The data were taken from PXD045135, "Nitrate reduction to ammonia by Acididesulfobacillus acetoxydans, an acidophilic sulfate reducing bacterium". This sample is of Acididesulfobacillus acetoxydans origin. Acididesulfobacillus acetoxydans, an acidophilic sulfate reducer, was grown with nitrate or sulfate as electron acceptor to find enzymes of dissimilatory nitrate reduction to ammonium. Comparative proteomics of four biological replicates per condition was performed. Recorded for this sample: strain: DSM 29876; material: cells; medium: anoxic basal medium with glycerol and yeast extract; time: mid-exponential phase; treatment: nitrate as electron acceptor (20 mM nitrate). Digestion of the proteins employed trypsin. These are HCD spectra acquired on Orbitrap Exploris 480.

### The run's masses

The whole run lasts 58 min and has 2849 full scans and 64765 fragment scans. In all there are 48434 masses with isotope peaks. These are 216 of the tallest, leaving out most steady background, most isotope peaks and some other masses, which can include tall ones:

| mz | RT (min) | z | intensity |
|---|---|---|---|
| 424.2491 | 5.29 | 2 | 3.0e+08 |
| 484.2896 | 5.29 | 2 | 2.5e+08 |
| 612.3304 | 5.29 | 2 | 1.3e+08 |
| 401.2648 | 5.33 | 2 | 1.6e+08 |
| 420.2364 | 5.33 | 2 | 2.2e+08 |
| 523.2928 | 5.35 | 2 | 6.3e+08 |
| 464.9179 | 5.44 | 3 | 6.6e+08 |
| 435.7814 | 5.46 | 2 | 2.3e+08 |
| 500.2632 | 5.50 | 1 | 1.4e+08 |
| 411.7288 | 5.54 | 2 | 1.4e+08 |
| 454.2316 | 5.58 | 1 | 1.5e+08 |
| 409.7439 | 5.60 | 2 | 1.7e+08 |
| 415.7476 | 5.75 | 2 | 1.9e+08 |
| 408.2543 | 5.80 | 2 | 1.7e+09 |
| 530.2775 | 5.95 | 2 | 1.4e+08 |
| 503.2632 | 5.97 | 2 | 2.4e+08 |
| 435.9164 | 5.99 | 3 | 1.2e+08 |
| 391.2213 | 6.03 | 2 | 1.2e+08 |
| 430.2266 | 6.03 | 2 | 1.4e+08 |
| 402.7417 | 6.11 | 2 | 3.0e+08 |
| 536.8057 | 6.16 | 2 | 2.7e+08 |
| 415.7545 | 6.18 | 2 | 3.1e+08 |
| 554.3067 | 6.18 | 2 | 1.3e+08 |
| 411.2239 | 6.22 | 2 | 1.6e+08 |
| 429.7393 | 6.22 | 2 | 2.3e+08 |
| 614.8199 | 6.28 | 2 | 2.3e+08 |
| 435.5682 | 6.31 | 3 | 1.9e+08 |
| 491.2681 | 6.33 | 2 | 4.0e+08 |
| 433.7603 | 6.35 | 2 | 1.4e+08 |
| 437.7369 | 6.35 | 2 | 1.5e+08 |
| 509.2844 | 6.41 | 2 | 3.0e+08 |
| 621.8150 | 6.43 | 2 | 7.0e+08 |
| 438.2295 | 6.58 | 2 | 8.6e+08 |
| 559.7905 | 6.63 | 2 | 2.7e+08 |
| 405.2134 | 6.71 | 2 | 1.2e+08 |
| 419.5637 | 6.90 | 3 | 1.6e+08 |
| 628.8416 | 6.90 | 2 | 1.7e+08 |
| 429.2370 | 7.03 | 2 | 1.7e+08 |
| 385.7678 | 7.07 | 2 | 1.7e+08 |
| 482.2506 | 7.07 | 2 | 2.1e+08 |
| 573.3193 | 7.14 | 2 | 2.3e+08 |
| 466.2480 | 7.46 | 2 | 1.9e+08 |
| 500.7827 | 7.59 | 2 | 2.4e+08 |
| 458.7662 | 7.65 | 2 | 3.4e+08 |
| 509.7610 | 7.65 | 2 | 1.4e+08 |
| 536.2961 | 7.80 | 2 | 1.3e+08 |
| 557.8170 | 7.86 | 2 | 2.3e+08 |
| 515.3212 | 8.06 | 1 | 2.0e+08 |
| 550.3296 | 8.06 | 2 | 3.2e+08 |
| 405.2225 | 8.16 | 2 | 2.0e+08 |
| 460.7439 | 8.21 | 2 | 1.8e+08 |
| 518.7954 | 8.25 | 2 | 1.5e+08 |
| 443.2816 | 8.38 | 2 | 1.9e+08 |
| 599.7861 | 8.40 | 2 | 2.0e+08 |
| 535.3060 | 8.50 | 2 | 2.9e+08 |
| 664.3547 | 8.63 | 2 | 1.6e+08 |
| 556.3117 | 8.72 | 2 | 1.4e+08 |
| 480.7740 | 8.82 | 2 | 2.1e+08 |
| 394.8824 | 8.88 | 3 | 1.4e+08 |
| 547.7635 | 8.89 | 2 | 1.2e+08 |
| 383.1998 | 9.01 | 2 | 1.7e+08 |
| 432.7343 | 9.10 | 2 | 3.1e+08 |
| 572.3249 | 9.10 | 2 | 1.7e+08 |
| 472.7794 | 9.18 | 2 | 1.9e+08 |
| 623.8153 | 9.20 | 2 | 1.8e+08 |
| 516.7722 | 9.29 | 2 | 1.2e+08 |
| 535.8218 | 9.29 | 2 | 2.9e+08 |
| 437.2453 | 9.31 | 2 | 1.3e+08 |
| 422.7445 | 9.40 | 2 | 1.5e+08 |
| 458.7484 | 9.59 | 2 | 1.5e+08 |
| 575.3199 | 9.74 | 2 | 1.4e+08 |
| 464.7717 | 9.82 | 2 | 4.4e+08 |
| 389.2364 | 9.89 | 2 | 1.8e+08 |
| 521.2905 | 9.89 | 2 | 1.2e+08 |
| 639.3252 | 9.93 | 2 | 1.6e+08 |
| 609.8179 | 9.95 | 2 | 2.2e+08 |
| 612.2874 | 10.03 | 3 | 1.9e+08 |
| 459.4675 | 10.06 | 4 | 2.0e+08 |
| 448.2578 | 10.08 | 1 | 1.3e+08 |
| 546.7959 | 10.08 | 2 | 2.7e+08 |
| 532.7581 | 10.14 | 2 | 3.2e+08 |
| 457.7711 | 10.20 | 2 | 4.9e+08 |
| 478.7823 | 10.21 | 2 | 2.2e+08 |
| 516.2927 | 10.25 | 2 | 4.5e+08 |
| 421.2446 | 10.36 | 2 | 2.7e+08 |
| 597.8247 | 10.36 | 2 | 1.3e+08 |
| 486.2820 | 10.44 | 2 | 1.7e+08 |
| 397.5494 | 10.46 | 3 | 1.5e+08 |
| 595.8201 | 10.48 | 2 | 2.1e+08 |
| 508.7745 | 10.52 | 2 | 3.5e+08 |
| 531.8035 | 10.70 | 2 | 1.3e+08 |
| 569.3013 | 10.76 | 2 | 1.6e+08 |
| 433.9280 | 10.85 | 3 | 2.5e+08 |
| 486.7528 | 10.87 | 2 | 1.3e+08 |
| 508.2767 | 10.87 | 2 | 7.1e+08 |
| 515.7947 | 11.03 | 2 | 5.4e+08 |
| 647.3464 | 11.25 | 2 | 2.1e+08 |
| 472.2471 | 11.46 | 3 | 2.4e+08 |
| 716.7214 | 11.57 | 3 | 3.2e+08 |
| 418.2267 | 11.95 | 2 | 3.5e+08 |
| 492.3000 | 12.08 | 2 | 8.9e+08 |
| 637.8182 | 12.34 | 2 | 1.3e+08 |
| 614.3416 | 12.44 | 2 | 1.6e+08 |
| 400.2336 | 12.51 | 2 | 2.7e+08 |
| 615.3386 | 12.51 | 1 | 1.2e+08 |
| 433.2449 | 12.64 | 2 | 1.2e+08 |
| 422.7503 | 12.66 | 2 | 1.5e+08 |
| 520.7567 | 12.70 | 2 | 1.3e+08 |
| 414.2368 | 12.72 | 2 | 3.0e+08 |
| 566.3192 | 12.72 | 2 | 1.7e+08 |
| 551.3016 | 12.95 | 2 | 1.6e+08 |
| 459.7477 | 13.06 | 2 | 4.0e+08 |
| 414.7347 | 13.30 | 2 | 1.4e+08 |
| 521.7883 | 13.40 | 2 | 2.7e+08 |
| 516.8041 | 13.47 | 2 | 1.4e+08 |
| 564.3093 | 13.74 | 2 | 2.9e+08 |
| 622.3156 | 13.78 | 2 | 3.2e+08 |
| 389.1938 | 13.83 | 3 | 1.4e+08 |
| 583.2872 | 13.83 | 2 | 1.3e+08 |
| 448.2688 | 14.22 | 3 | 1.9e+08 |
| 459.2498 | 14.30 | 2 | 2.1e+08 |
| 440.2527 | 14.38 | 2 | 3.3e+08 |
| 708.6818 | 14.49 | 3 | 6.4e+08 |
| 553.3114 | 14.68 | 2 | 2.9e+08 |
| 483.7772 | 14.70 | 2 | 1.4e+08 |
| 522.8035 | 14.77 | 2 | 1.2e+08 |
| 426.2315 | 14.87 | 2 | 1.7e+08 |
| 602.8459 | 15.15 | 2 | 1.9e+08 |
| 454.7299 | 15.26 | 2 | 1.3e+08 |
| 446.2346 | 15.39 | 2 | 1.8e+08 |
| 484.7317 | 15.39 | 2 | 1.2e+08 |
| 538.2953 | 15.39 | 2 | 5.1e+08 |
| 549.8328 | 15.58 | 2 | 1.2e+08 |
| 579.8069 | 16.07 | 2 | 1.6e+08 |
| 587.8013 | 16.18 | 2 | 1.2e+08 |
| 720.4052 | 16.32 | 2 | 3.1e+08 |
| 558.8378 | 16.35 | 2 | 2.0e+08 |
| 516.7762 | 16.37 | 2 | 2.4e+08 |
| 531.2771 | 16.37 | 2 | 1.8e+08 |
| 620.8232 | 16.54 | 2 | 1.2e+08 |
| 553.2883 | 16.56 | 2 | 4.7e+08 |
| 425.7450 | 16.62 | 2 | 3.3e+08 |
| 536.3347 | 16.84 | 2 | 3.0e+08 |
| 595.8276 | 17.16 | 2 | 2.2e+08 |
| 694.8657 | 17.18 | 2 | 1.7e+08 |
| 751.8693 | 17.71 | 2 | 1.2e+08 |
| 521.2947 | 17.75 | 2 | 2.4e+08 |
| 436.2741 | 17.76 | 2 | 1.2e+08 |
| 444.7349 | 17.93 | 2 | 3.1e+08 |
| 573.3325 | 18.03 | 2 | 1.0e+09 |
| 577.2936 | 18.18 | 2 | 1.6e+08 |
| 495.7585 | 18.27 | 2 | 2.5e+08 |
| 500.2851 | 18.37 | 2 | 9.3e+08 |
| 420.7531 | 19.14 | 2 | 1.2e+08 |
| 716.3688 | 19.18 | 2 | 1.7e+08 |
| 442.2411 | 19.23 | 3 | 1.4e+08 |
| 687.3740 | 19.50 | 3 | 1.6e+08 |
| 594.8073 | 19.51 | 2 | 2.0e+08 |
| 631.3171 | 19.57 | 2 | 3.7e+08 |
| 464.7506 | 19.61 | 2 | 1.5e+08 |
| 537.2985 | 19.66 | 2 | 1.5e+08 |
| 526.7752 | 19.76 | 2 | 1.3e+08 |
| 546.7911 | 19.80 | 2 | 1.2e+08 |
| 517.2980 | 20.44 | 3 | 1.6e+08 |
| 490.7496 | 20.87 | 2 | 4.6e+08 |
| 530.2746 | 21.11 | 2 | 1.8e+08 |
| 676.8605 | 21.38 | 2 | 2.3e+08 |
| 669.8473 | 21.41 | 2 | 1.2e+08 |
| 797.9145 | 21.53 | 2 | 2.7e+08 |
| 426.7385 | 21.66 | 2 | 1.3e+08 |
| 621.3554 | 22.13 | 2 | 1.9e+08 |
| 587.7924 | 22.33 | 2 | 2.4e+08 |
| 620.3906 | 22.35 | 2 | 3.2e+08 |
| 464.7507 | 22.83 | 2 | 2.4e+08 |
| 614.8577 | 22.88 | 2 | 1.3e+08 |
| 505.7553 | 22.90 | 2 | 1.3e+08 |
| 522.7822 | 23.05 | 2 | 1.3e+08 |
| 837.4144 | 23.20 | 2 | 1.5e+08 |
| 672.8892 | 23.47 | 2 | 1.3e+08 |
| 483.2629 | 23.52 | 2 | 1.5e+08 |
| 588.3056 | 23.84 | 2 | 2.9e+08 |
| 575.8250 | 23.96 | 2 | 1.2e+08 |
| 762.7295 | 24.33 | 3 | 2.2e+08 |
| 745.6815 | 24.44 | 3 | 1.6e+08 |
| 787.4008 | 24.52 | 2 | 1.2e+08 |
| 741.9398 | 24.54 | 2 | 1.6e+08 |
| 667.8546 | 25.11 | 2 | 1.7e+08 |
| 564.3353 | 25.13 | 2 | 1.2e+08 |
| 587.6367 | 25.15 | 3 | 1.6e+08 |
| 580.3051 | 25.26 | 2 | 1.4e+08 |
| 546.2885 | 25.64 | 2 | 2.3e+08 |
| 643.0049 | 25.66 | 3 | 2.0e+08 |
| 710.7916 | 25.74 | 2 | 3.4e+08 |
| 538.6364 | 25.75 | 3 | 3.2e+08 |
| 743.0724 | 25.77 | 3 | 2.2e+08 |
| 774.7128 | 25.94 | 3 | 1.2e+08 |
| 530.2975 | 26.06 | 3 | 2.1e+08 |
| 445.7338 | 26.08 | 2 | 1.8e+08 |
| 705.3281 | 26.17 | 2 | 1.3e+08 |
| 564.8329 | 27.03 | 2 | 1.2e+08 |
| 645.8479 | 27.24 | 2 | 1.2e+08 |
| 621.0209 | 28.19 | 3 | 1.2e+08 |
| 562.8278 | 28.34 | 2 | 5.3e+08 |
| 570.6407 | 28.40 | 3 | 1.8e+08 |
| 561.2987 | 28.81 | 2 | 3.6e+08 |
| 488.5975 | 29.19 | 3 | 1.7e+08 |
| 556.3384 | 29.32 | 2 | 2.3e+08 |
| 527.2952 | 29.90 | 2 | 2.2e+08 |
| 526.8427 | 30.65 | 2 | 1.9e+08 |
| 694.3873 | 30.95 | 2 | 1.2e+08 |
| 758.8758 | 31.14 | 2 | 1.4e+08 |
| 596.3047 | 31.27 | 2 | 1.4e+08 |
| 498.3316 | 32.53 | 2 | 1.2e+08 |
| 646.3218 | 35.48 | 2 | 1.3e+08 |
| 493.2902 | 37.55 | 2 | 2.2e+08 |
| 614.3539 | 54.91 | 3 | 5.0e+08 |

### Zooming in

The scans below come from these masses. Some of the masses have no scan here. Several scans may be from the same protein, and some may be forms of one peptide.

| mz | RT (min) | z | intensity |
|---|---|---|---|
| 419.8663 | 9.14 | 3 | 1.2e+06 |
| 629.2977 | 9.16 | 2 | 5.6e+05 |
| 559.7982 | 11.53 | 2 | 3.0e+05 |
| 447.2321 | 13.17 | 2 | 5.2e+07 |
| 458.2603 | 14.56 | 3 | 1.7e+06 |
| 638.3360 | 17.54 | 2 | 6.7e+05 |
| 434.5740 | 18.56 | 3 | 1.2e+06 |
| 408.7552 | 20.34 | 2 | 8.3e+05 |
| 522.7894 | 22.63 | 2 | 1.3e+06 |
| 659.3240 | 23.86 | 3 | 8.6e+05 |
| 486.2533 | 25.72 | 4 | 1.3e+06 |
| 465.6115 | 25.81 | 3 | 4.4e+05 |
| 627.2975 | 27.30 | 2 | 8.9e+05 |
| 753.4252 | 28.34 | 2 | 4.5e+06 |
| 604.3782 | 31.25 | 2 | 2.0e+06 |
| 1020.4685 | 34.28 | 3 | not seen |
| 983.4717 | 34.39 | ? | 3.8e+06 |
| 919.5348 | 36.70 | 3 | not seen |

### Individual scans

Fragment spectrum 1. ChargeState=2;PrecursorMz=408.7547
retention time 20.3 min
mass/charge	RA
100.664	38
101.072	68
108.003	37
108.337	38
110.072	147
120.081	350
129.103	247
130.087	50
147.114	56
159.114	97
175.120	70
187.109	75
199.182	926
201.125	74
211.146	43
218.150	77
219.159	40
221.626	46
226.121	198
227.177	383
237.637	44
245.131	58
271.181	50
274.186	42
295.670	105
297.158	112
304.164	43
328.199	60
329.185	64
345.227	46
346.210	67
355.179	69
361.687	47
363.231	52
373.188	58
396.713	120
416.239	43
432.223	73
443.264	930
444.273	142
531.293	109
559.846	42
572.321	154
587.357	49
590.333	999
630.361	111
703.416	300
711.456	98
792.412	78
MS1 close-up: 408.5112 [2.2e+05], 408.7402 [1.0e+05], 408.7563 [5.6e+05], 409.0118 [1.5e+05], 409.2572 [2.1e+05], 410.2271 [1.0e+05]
Annotation: {"Q immonium": 101.072, "F immonium": 120.081, "y1-H2O": 129.103, "y1-NH3": 130.087, "y1": 147.114, "a2": 199.182, "y2-NH3": 201.125, "y2": 218.150, "int. PQ": 226.121, "b2": 227.177, "int. FP": 245.131, "y5++": 295.670, "int. PQA": 297.158, "y3-H2O": 328.199, "y3-NH3": 329.185, "y3": 346.210, "int. FPQ": 373.188, "y4": 443.264, "y5": 590.333, "y6": 703.416}
Rank 1: LLFPQAK
ID confidence: 99%
From: TIGR02688 protein (DEACI_0025, A0A8S0X1F5)

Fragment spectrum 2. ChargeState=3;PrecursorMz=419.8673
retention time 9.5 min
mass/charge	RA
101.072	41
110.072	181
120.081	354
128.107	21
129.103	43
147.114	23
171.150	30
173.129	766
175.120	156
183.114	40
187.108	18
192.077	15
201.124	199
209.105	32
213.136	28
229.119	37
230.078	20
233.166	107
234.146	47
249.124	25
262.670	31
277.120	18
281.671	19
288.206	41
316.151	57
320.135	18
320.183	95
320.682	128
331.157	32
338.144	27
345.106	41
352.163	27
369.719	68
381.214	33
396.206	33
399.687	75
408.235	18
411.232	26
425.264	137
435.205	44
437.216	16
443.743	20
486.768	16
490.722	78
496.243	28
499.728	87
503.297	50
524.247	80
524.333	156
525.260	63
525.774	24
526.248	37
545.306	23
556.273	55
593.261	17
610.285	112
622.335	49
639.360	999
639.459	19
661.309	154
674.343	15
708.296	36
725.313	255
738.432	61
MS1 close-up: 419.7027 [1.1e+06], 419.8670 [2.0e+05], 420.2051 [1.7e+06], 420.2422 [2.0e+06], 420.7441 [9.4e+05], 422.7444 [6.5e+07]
Annotation: {"H immonium": 110.072, "y1": 175.120, "y4": 526.248}
Rank 1: THEHNLGMYR
ID confidence: 60%
Other contenders: something unlisted (40%)
From: 4-hydroxybenzoate decarboxylase subunit C (DEACI_2493, A0A8S0WPC2), if the peptide is right
Likely also present: LDNDFSK/2 at m/z 419.70, with y1 147.114, b2 229.119, y2 234.146, y3 381.214, y4 496.243, y5 610.285, y6 725.313

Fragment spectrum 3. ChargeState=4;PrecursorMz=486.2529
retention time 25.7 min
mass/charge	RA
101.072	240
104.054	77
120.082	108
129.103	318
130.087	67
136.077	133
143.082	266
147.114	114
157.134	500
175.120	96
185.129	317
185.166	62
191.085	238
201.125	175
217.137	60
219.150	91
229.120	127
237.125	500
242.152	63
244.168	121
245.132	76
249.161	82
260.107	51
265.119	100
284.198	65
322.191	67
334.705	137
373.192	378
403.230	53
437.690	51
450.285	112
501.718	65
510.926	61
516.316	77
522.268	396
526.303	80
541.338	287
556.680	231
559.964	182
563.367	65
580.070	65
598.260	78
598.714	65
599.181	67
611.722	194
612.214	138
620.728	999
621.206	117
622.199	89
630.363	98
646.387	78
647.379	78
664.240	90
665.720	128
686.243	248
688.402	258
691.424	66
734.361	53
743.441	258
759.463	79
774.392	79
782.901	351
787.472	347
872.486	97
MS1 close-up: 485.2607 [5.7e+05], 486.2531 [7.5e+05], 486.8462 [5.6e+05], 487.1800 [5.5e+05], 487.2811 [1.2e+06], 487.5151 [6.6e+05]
Annotation: {"Q immonium": 101.072, "F immonium": 120.082, "Y immonium": 136.077, "y1": 175.120, "a2": 237.125, "b2": 265.119, "y2": 322.191, "y3": 450.285, "y12+++": 522.268, "y13+++": 559.964, "y4": 563.367, "int. PNRDD": 598.260, "y5": 691.424, "y11++": 734.361, "y12-NH3++": 774.392, "y12++": 782.901}
Rank 1: TYIPNRDDFEQLKFR
ID confidence: 99%
From: TIGR02688 protein (DEACI_0025, A0A8S0X1F5)
Likely also present: AIVFPTVPK/2 at m/z 486.30, with y1 147.114, b2 185.129, y2 244.168, b3 284.198, y5 541.338, y6 688.402, y7 787.472

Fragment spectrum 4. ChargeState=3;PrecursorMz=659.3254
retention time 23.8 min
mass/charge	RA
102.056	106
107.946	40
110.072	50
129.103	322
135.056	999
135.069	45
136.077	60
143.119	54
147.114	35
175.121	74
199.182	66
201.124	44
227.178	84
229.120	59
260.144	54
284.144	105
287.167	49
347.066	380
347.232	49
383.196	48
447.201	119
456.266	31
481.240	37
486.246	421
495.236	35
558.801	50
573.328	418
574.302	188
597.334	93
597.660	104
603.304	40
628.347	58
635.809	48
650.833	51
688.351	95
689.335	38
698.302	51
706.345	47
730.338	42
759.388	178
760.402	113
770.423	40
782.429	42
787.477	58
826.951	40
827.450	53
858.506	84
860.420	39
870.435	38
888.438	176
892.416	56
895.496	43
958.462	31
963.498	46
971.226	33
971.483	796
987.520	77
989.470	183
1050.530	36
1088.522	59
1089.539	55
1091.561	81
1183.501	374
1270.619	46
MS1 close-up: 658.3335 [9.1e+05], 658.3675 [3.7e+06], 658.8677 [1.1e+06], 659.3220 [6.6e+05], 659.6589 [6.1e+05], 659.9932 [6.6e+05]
Annotation: {"E immonium": 102.056, "y1-H2O": 129.103, "Y immonium": 136.077, "y1": 147.114, "b2": 260.144, "y5++": 287.167, "y3": 347.232, "int. PGEV": 383.196, "b8++": 495.236, "y5": 573.328, "y12++": 635.809, "y6": 688.351, "b5": 706.345, "y7": 759.388, "b7": 860.420, "y8-H2O": 870.435, "y8": 888.438, "y9": 987.520, "b8": 989.470, "b9": 1088.522, "y12": 1270.619}
Rank 1: MKPWYPGEVEADPETVK
ID confidence: 99%
From: 4-hydroxybenzoate decarboxylase subunit C (DEACI_2493, A0A8S0WPC2)

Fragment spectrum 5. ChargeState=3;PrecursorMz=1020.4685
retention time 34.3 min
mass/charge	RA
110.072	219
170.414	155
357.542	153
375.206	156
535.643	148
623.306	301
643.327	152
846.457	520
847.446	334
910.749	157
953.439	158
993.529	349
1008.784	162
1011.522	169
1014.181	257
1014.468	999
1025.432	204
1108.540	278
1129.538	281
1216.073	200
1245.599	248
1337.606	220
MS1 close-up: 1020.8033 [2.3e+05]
Annotation: {"H immonium": 110.072, "y3": 375.206, "y10++": 623.306, "y7": 846.457, "y8": 993.529, "precursor-NH3+++": 1014.468, "y9": 1108.540, "y10": 1245.599}
Rank 1: QAEGPFGDHYGYYSLQHDFPVFQAER at M+1
ID confidence: 40%
Other contenders: QAEGPFGDHYGYYSLQ(+0.98)HDFPVFQAER (20%); something unlisted (40%)
A deamidated peptide is hard to tell from a heavier isotope of the unmodified one.
From: 4-hydroxybenzoate decarboxylase subunit C (DEACI_2493, A0A8S0WPC2), if the peptide is right

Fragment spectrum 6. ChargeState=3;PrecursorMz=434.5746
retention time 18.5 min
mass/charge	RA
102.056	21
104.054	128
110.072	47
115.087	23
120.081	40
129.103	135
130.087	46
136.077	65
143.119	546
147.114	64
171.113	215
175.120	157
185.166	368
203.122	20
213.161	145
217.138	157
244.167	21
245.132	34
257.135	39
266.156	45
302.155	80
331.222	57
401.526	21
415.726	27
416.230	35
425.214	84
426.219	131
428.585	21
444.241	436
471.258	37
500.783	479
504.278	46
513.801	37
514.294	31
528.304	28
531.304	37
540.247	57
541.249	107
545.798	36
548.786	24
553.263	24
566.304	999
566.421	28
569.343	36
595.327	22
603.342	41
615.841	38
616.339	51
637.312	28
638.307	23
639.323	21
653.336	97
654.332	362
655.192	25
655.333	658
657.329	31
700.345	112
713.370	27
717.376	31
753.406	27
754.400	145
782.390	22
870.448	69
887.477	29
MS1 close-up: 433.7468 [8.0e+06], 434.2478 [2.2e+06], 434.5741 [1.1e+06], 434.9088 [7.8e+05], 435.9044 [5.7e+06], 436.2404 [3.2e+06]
Annotation: {"E immonium": 102.056, "M immonium": 104.054, "a2": 143.119, "b2": 171.113, "y1": 175.120, "int. ML-CO": 217.138, "int. ML": 245.132, "y4++": 266.156, "b3": 302.155, "y2": 331.222, "y7++": 415.726, "y8++": 444.241, "y9++": 500.783, "y4": 531.304, "y10++": 566.304, "y11++": 615.841, "y11++ isotope": 616.339, "y6-NH3": 700.345, "y6": 717.376, "b8-H2O": 753.406, "y8-NH3": 870.448, "y8": 887.477}
Rank 1: AVMLGLGEAERR
ID confidence: 99%
From: 4-hydroxybenzoate decarboxylase subunit C (DEACI_2493, A0A8S0WPC2)

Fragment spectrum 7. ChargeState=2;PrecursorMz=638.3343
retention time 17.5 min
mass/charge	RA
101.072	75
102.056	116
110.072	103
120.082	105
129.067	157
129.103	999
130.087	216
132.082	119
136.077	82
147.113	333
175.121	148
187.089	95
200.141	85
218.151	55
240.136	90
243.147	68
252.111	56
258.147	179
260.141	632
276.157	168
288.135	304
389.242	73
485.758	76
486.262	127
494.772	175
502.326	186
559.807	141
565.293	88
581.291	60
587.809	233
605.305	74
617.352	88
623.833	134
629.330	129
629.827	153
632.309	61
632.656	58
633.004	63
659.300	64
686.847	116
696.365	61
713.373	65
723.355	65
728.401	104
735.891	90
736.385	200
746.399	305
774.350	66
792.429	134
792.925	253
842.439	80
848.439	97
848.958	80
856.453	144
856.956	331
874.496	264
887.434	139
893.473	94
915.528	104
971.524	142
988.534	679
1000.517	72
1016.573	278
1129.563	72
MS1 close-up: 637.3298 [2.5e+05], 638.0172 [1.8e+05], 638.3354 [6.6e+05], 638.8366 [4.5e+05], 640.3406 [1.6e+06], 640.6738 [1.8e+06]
Annotation: {"E immonium": 102.056, "y1-H2O": 129.103, "y1-NH3": 130.087, "y1": 147.113, "int. NK": 243.147, "y2-H2O": 258.147, "a2": 260.141, "y2": 276.157, "b2": 288.135, "y3": 389.242, "y8-NH3++": 486.262, "y8++": 494.772, "y4": 502.326, "y9++": 587.809, "y5": 617.352, "precursor-H2O++": 629.330, "precursor-NH3++": 629.827, "y6": 746.399, "b6": 774.350, "y7": 874.496, "b7": 887.434, "y8": 988.534, "b8": 1000.517, "b9": 1129.563}
Rank 1: TWNKEDLLEK
ID confidence: 99%
From: Aminotransferase class-III (DEACI_1161, A0A8S0XVT4)

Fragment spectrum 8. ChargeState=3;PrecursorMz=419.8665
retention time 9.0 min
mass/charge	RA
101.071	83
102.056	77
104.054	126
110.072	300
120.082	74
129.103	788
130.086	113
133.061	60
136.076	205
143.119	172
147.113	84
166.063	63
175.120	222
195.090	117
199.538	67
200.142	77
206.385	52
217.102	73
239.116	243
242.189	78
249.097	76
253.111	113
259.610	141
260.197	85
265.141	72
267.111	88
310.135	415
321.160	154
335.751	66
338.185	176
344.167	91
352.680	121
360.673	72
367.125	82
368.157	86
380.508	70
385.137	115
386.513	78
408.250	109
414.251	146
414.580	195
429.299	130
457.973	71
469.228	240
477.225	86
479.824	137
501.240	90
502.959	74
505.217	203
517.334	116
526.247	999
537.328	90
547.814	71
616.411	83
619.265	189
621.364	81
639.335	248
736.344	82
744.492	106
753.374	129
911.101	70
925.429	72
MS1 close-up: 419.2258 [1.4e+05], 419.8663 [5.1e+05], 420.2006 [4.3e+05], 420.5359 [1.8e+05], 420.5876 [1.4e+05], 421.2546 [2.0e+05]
Annotation: {"E immonium": 102.056, "M immonium": 104.054, "H immonium": 110.072, "Y immonium": 136.076, "y1": 175.120, "b2": 239.116, "b4++": 253.111, "int. HE": 267.111, "b5++": 310.135, "y2-NH3": 321.160, "y2": 338.185, "b3": 368.157, "y3": 469.228, "a4": 477.225, "y8-H2O++": 501.240, "b4": 505.217, "y4": 526.247, "b5": 619.265, "y5": 639.335, "y6-NH3": 736.344, "y6": 753.374}
Rank 1: THEHNLGMYR
ID confidence: 99%
From: 4-hydroxybenzoate decarboxylase subunit C (DEACI_2493, A0A8S0WPC2)

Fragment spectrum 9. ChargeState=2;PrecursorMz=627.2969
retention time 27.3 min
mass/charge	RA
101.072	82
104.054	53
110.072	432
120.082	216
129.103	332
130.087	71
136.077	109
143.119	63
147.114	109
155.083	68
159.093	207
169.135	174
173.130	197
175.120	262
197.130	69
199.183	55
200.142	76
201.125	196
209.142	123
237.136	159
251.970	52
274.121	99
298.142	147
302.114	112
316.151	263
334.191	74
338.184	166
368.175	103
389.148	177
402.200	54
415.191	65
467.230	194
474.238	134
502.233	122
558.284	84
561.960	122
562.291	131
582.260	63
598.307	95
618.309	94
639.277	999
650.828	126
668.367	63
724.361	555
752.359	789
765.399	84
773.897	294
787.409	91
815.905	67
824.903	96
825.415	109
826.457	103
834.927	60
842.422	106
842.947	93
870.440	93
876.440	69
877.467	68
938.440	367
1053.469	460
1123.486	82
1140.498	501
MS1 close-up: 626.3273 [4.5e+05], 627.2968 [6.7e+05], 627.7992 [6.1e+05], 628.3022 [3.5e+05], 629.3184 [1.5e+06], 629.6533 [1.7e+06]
Annotation: {"Y immonium": 136.077, "W immonium": 159.093, "a2": 173.130, "y1": 175.120, "b2": 201.125, "int. DW-CO": 274.121, "b3-H2O": 298.142, "int. DW": 302.114, "b3": 316.151, "y2": 338.184, "y6-NH3++": 368.175, "int. SDW": 389.148, "y3": 467.230, "a4": 474.238, "b4": 502.233, "y4": 582.260, "y5": 639.277, "y6": 752.359, "y7": 938.440, "y8": 1053.469, "y9-NH3": 1123.486, "y9": 1140.498}
Rank 1: ISDWLGDEYR
ID confidence: 99%
From: Aminotransferase class-III (DEACI_1161, A0A8S0XVT4)

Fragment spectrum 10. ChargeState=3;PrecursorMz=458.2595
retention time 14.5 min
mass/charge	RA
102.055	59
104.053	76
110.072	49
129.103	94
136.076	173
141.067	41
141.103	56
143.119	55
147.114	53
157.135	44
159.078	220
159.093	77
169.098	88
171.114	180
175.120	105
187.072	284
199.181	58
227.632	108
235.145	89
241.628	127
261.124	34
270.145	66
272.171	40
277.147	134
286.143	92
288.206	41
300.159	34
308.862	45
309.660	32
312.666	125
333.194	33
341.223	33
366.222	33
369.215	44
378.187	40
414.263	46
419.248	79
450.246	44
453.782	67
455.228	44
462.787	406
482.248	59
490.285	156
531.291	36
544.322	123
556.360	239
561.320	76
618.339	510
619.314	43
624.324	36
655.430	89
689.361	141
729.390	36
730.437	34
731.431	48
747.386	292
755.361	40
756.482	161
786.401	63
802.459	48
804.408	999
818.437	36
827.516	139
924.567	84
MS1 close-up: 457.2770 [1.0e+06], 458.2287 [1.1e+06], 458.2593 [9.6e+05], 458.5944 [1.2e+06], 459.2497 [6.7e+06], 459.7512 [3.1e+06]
Annotation: {"Y immonium": 136.076, "a2": 159.078, "y1": 175.120, "b2": 187.072, "int. PAT": 270.145, "y2": 272.171, "b3": 286.143, "int. PATV": 369.215, "y8++": 414.263, "y9-H2O++": 453.782, "y9++": 462.787, "y10++": 544.322, "y5": 556.360, "y6": 655.430, "y7": 756.482, "y8": 827.516, "y9": 924.567}
Rank 1: DAVYPATVVGKPR
ID confidence: 99%
From: 4-hydroxybenzoate decarboxylase subunit C (DEACI_2493, A0A8S0WPC2)
Likely also present: IGEGAAMIR/2 at m/z 459.25, with b2 171.114, y2 288.206, b3 300.159, y3 419.248, y4 490.285, y5 561.320, y6 618.339, y7 747.386, y8 804.408

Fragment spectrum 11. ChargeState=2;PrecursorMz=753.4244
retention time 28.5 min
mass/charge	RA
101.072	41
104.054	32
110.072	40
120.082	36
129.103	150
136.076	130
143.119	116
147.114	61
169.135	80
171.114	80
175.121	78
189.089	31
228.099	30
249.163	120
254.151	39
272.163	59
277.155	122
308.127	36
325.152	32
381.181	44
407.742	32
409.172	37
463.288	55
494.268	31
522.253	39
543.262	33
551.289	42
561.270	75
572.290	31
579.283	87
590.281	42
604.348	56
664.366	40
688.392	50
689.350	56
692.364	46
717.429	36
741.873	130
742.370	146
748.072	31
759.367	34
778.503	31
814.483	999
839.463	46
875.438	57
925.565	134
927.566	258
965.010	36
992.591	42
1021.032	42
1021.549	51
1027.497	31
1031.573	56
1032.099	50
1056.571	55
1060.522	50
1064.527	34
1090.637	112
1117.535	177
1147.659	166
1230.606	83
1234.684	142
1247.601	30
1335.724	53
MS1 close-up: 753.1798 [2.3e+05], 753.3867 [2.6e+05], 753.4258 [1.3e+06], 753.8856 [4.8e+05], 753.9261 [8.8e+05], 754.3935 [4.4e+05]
Annotation: {"Y immonium": 136.076, "a2": 143.119, "b2": 171.114, "y1": 175.121, "int. TS": 189.089, "b3-H2O": 254.151, "b3": 272.163, "int. SGY": 308.127, "y8++": 407.742, "int. TSGY": 409.172, "a6": 551.289, "b6-H2O": 561.270, "b6": 579.283, "y6": 604.348, "a7": 664.366, "b7": 692.364, "y7": 717.429, "y8": 814.483, "y9": 927.566, "y10": 1090.637, "y11": 1147.659, "y12": 1234.684, "y13": 1335.724}
Rank 1: GITSGYLPLSATAVR
ID confidence: 99%
From: Aminotransferase class-III (DEACI_1161, A0A8S0XVT4)
Likely also present: LYIGGQWVEGAEGK/2 at m/z 753.89, with y1 147.114, b2 277.155, y6 590.281, y7 689.350, y8 875.438, y11 1117.535

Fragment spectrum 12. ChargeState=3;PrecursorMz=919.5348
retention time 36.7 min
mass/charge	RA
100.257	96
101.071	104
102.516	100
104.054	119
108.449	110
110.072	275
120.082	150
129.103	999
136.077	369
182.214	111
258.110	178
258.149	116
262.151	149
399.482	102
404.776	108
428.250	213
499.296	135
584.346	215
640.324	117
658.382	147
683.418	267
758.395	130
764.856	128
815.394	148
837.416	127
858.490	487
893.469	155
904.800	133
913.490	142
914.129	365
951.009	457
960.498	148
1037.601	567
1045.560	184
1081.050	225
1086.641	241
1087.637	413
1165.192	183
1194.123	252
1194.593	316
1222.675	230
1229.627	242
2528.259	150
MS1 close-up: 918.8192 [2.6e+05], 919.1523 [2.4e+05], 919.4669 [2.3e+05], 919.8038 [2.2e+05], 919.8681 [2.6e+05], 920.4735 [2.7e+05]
Annotation: {"H immonium": 110.072, "y1-H2O": 129.103, "y3-NH3": 258.149, "b4": 428.250, "b6": 584.346, "y8": 658.382, "b7": 683.418, "y10": 858.490, "y23++": 1037.601, "y27++": 1222.675}
Rank 1: ALKDGVVPLVLGGDHSIGIGSLAGIAAAGK
ID confidence: 60%
Other contenders: something unlisted (40%)
From: Arginase (DEACI_0853, A0A8S0WWD5), if the peptide is right

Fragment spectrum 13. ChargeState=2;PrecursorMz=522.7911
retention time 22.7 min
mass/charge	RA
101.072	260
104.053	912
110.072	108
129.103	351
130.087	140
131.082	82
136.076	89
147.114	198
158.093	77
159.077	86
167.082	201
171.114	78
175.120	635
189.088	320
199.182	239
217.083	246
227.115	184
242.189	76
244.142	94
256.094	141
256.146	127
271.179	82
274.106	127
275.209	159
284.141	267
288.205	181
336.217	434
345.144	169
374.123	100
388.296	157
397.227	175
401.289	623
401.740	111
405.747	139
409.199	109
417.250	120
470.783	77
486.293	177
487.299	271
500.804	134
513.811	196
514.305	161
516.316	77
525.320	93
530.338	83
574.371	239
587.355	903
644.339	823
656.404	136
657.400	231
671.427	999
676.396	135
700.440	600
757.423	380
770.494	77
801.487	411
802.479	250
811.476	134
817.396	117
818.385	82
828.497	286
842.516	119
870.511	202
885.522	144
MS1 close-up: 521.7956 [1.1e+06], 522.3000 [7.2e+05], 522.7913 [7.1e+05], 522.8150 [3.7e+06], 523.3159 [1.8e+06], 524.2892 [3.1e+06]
Annotation: {"Q immonium": 101.072, "y1-NH3": 158.093, "y1": 175.120, "a2": 189.088, "b2": 217.083, "y2-NH3": 271.179, "y2": 288.205, "b3": 345.144, "y7-H2O++": 405.747, "y3": 417.250, "y4": 530.338, "y5": 587.355, "y6": 700.440, "y7-NH3": 811.476, "y7": 828.497}
Rank 1: SEQLGLELR
ID confidence: 99%
From: Aminotransferase class-III (DEACI_1161, A0A8S0XVT4)
Likely also present: SRTLADLIR/2 at m/z 522.81, with b2 244.142, y3 401.289, y4 516.316, b6 644.339, b7 757.423, y7 801.487, b8 870.511

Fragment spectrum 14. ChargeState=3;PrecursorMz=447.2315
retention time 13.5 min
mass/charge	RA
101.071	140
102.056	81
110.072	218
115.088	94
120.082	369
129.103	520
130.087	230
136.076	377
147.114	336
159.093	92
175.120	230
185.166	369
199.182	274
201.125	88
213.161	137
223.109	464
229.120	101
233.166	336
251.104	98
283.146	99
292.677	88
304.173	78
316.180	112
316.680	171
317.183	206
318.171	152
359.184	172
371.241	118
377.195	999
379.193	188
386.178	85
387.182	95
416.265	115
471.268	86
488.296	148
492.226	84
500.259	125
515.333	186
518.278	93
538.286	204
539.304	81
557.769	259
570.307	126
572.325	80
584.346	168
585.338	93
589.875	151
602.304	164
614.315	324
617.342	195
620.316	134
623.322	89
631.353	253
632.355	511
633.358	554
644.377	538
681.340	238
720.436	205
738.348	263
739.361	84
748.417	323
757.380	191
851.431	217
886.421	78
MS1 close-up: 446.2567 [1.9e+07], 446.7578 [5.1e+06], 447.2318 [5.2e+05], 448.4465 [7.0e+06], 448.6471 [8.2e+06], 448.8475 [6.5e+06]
Annotation: nothing assigned
Rank 1: unknown

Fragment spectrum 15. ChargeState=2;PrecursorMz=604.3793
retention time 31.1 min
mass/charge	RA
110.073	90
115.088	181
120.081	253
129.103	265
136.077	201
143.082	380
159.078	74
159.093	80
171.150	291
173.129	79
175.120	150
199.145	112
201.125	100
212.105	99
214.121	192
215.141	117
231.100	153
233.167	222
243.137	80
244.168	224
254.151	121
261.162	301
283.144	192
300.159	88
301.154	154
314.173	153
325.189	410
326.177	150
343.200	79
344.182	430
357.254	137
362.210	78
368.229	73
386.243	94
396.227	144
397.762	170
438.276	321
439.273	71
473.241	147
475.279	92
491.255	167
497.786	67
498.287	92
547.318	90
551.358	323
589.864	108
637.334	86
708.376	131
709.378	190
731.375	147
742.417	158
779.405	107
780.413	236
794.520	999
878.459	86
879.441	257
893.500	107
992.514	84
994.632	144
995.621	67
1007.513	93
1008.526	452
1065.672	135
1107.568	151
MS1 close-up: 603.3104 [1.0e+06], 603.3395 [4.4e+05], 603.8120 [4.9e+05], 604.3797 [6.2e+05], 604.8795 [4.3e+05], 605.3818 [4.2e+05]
Annotation: {"a2": 115.088, "y1-H2O": 129.103, "b2": 143.082, "b3": 214.121, "y2": 244.168, "b4-H2O": 283.144, "b4": 301.154, "int. LPN": 325.189, "int. AASL": 343.200, "y3": 357.254, "b5-H2O": 396.227, "y7++": 397.762, "int. LPNL": 438.276, "int. PNLLL": 551.358, "y7": 794.520, "y9": 994.632, "y10": 1065.672}
Rank 1: AAASLPNLLLPK
ID confidence: 99%
From: 4-hydroxybenzoate decarboxylase subunit C (DEACI_2493, A0A8S0WPC2)
Likely also present: VVDLAAYVAER/2 at m/z 603.33, with y1 175.120, b2 199.145, b3 314.173, y5 637.334, y6 708.376, y7 779.405

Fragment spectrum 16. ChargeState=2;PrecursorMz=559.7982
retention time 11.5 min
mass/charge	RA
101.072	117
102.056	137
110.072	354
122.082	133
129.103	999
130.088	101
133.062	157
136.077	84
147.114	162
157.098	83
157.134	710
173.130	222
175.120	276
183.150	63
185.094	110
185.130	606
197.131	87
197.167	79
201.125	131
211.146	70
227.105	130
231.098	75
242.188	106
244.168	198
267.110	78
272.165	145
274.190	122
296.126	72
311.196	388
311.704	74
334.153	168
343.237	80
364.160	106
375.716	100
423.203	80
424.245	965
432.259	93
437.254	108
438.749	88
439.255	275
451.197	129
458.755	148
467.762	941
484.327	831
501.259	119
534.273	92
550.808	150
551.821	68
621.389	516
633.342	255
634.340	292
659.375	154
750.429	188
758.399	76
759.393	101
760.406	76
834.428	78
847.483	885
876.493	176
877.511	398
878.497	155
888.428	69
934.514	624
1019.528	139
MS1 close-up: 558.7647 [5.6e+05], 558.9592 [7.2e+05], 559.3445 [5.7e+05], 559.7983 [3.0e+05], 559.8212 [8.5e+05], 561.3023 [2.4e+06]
Annotation: nothing assigned
Rank 1: no peptide assigned

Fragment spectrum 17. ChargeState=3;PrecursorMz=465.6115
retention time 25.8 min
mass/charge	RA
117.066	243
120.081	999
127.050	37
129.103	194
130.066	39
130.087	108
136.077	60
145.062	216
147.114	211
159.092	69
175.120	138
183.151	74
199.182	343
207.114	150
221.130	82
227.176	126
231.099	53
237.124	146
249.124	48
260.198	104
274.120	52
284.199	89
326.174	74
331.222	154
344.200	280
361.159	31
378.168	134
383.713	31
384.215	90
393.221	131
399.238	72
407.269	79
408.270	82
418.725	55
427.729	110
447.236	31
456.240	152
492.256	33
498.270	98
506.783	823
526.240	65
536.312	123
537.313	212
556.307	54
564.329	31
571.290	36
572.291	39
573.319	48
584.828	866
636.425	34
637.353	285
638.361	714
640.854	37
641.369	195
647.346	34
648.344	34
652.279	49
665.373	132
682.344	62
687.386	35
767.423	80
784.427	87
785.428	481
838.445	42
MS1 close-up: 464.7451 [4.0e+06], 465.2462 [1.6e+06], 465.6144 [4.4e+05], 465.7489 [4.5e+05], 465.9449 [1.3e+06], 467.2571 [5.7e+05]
Annotation: {"y1": 175.120, "a2": 199.182, "b2": 227.176, "b3": 284.199, "int. PID": 326.174, "y2": 331.222, "y6++": 344.200, "y9-NH3++": 498.270, "y9++": 506.783, "y11++": 584.828, "y12++": 641.369, "y6": 687.386}
Rank 1: IIGVPIDLGADRR
ID confidence: 99%
From: Arginase (DEACI_0853, A0A8S0WWD5)

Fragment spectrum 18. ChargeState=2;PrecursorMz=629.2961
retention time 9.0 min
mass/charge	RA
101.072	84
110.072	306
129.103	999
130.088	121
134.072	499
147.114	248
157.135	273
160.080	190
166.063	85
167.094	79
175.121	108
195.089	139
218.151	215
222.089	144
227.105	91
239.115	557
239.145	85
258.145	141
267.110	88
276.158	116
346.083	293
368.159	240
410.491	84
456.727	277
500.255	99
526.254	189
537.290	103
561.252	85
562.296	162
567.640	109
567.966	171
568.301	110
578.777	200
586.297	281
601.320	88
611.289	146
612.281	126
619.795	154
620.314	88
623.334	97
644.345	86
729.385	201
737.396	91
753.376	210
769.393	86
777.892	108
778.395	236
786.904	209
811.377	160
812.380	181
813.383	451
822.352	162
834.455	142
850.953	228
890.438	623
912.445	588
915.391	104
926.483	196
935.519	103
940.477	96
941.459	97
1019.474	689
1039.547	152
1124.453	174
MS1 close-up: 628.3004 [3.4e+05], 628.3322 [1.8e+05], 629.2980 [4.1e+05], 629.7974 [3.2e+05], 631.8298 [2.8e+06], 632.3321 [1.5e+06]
The same neutral mass as scan 8, in a different charge state and at about the same time. The peaks in common include that scan's b2, b3, y1, y4 and y6.
Annotation: {"H immonium": 110.072, "y1": 175.121, "b2": 239.115, "b3": 368.159, "y4": 526.254, "y9++": 578.777, "y6": 753.376, "y7": 890.438, "y8": 1019.474}
Rank 1: THEHNLGMYR
ID confidence: 99%
From: 4-hydroxybenzoate decarboxylase subunit C (DEACI_2493, A0A8S0WPC2)

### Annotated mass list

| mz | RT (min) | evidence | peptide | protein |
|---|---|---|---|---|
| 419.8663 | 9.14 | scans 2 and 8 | THEHNLGMYR | 4-hydroxybenzoate decarboxylase subunit C (A0A8S0WPC2) |
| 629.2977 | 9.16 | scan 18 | THEHNLGMYR | 4-hydroxybenzoate decarboxylase subunit C (A0A8S0WPC2) |
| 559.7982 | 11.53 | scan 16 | unknown | - |
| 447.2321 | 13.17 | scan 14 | unknown | - |
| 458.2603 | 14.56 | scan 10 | DAVYPATVVGKPR | 4-hydroxybenzoate decarboxylase subunit C (A0A8S0WPC2) |
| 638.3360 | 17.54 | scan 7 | TWNKEDLLEK | Aminotransferase class-III (A0A8S0XVT4) |
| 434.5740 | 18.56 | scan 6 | AVMLGLGEAERR | 4-hydroxybenzoate decarboxylase subunit C (A0A8S0WPC2) |
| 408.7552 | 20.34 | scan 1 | LLFPQAK | TIGR02688 protein (A0A8S0X1F5) |
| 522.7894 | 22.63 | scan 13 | SEQLGLELR | Aminotransferase class-III (A0A8S0XVT4) |
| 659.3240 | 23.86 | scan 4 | MKPWYPGEVEADPETVK | 4-hydroxybenzoate decarboxylase subunit C (A0A8S0WPC2) |
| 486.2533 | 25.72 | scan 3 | TYIPNRDDFEQLKFR | TIGR02688 protein (A0A8S0X1F5) |
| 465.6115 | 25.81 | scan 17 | IIGVPIDLGADRR | Arginase (A0A8S0WWD5) |
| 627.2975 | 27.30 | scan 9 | ISDWLGDEYR | Aminotransferase class-III (A0A8S0XVT4) |
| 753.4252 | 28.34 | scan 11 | GITSGYLPLSATAVR | Aminotransferase class-III (A0A8S0XVT4) |
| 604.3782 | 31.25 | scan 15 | AAASLPNLLLPK | 4-hydroxybenzoate decarboxylase subunit C (A0A8S0WPC2) |
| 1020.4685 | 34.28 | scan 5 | QAEGPFGDHYGYYSLQHDFPVFQAER at M+1 (only a guess) | 4-hydroxybenzoate decarboxylase subunit C (A0A8S0WPC2), if the peptide is right |
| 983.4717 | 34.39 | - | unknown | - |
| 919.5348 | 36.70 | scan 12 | ALKDGVVPLVLGGDHSIGIGSLAGIAAAGK (uncertain) | Arginase (A0A8S0WWD5), if the peptide is right |

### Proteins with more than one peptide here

- Scans 1 and 3: 2 peptides of TIGR02688 protein (DEACI_0025, A0A8S0X1F5). These scans cover residues 60-74 and 424-430 of its 482 residues.
- Scans 4, 6, 8, 10, 15 and 18: 5 peptides of 4-hydroxybenzoate decarboxylase subunit C (DEACI_2493, A0A8S0WPC2). These scans cover residues 84-95, 163-172, 304-316, 440-451 and 562-578 of its 595 residues. Scans 2 and 5 may belong here too.
- Scans 7, 9, 11 and 13: 4 peptides of Aminotransferase class-III (DEACI_1161, A0A8S0XVT4). These scans cover residues 9-18, 102-111, 287-301 and 349-357 of its 454 residues.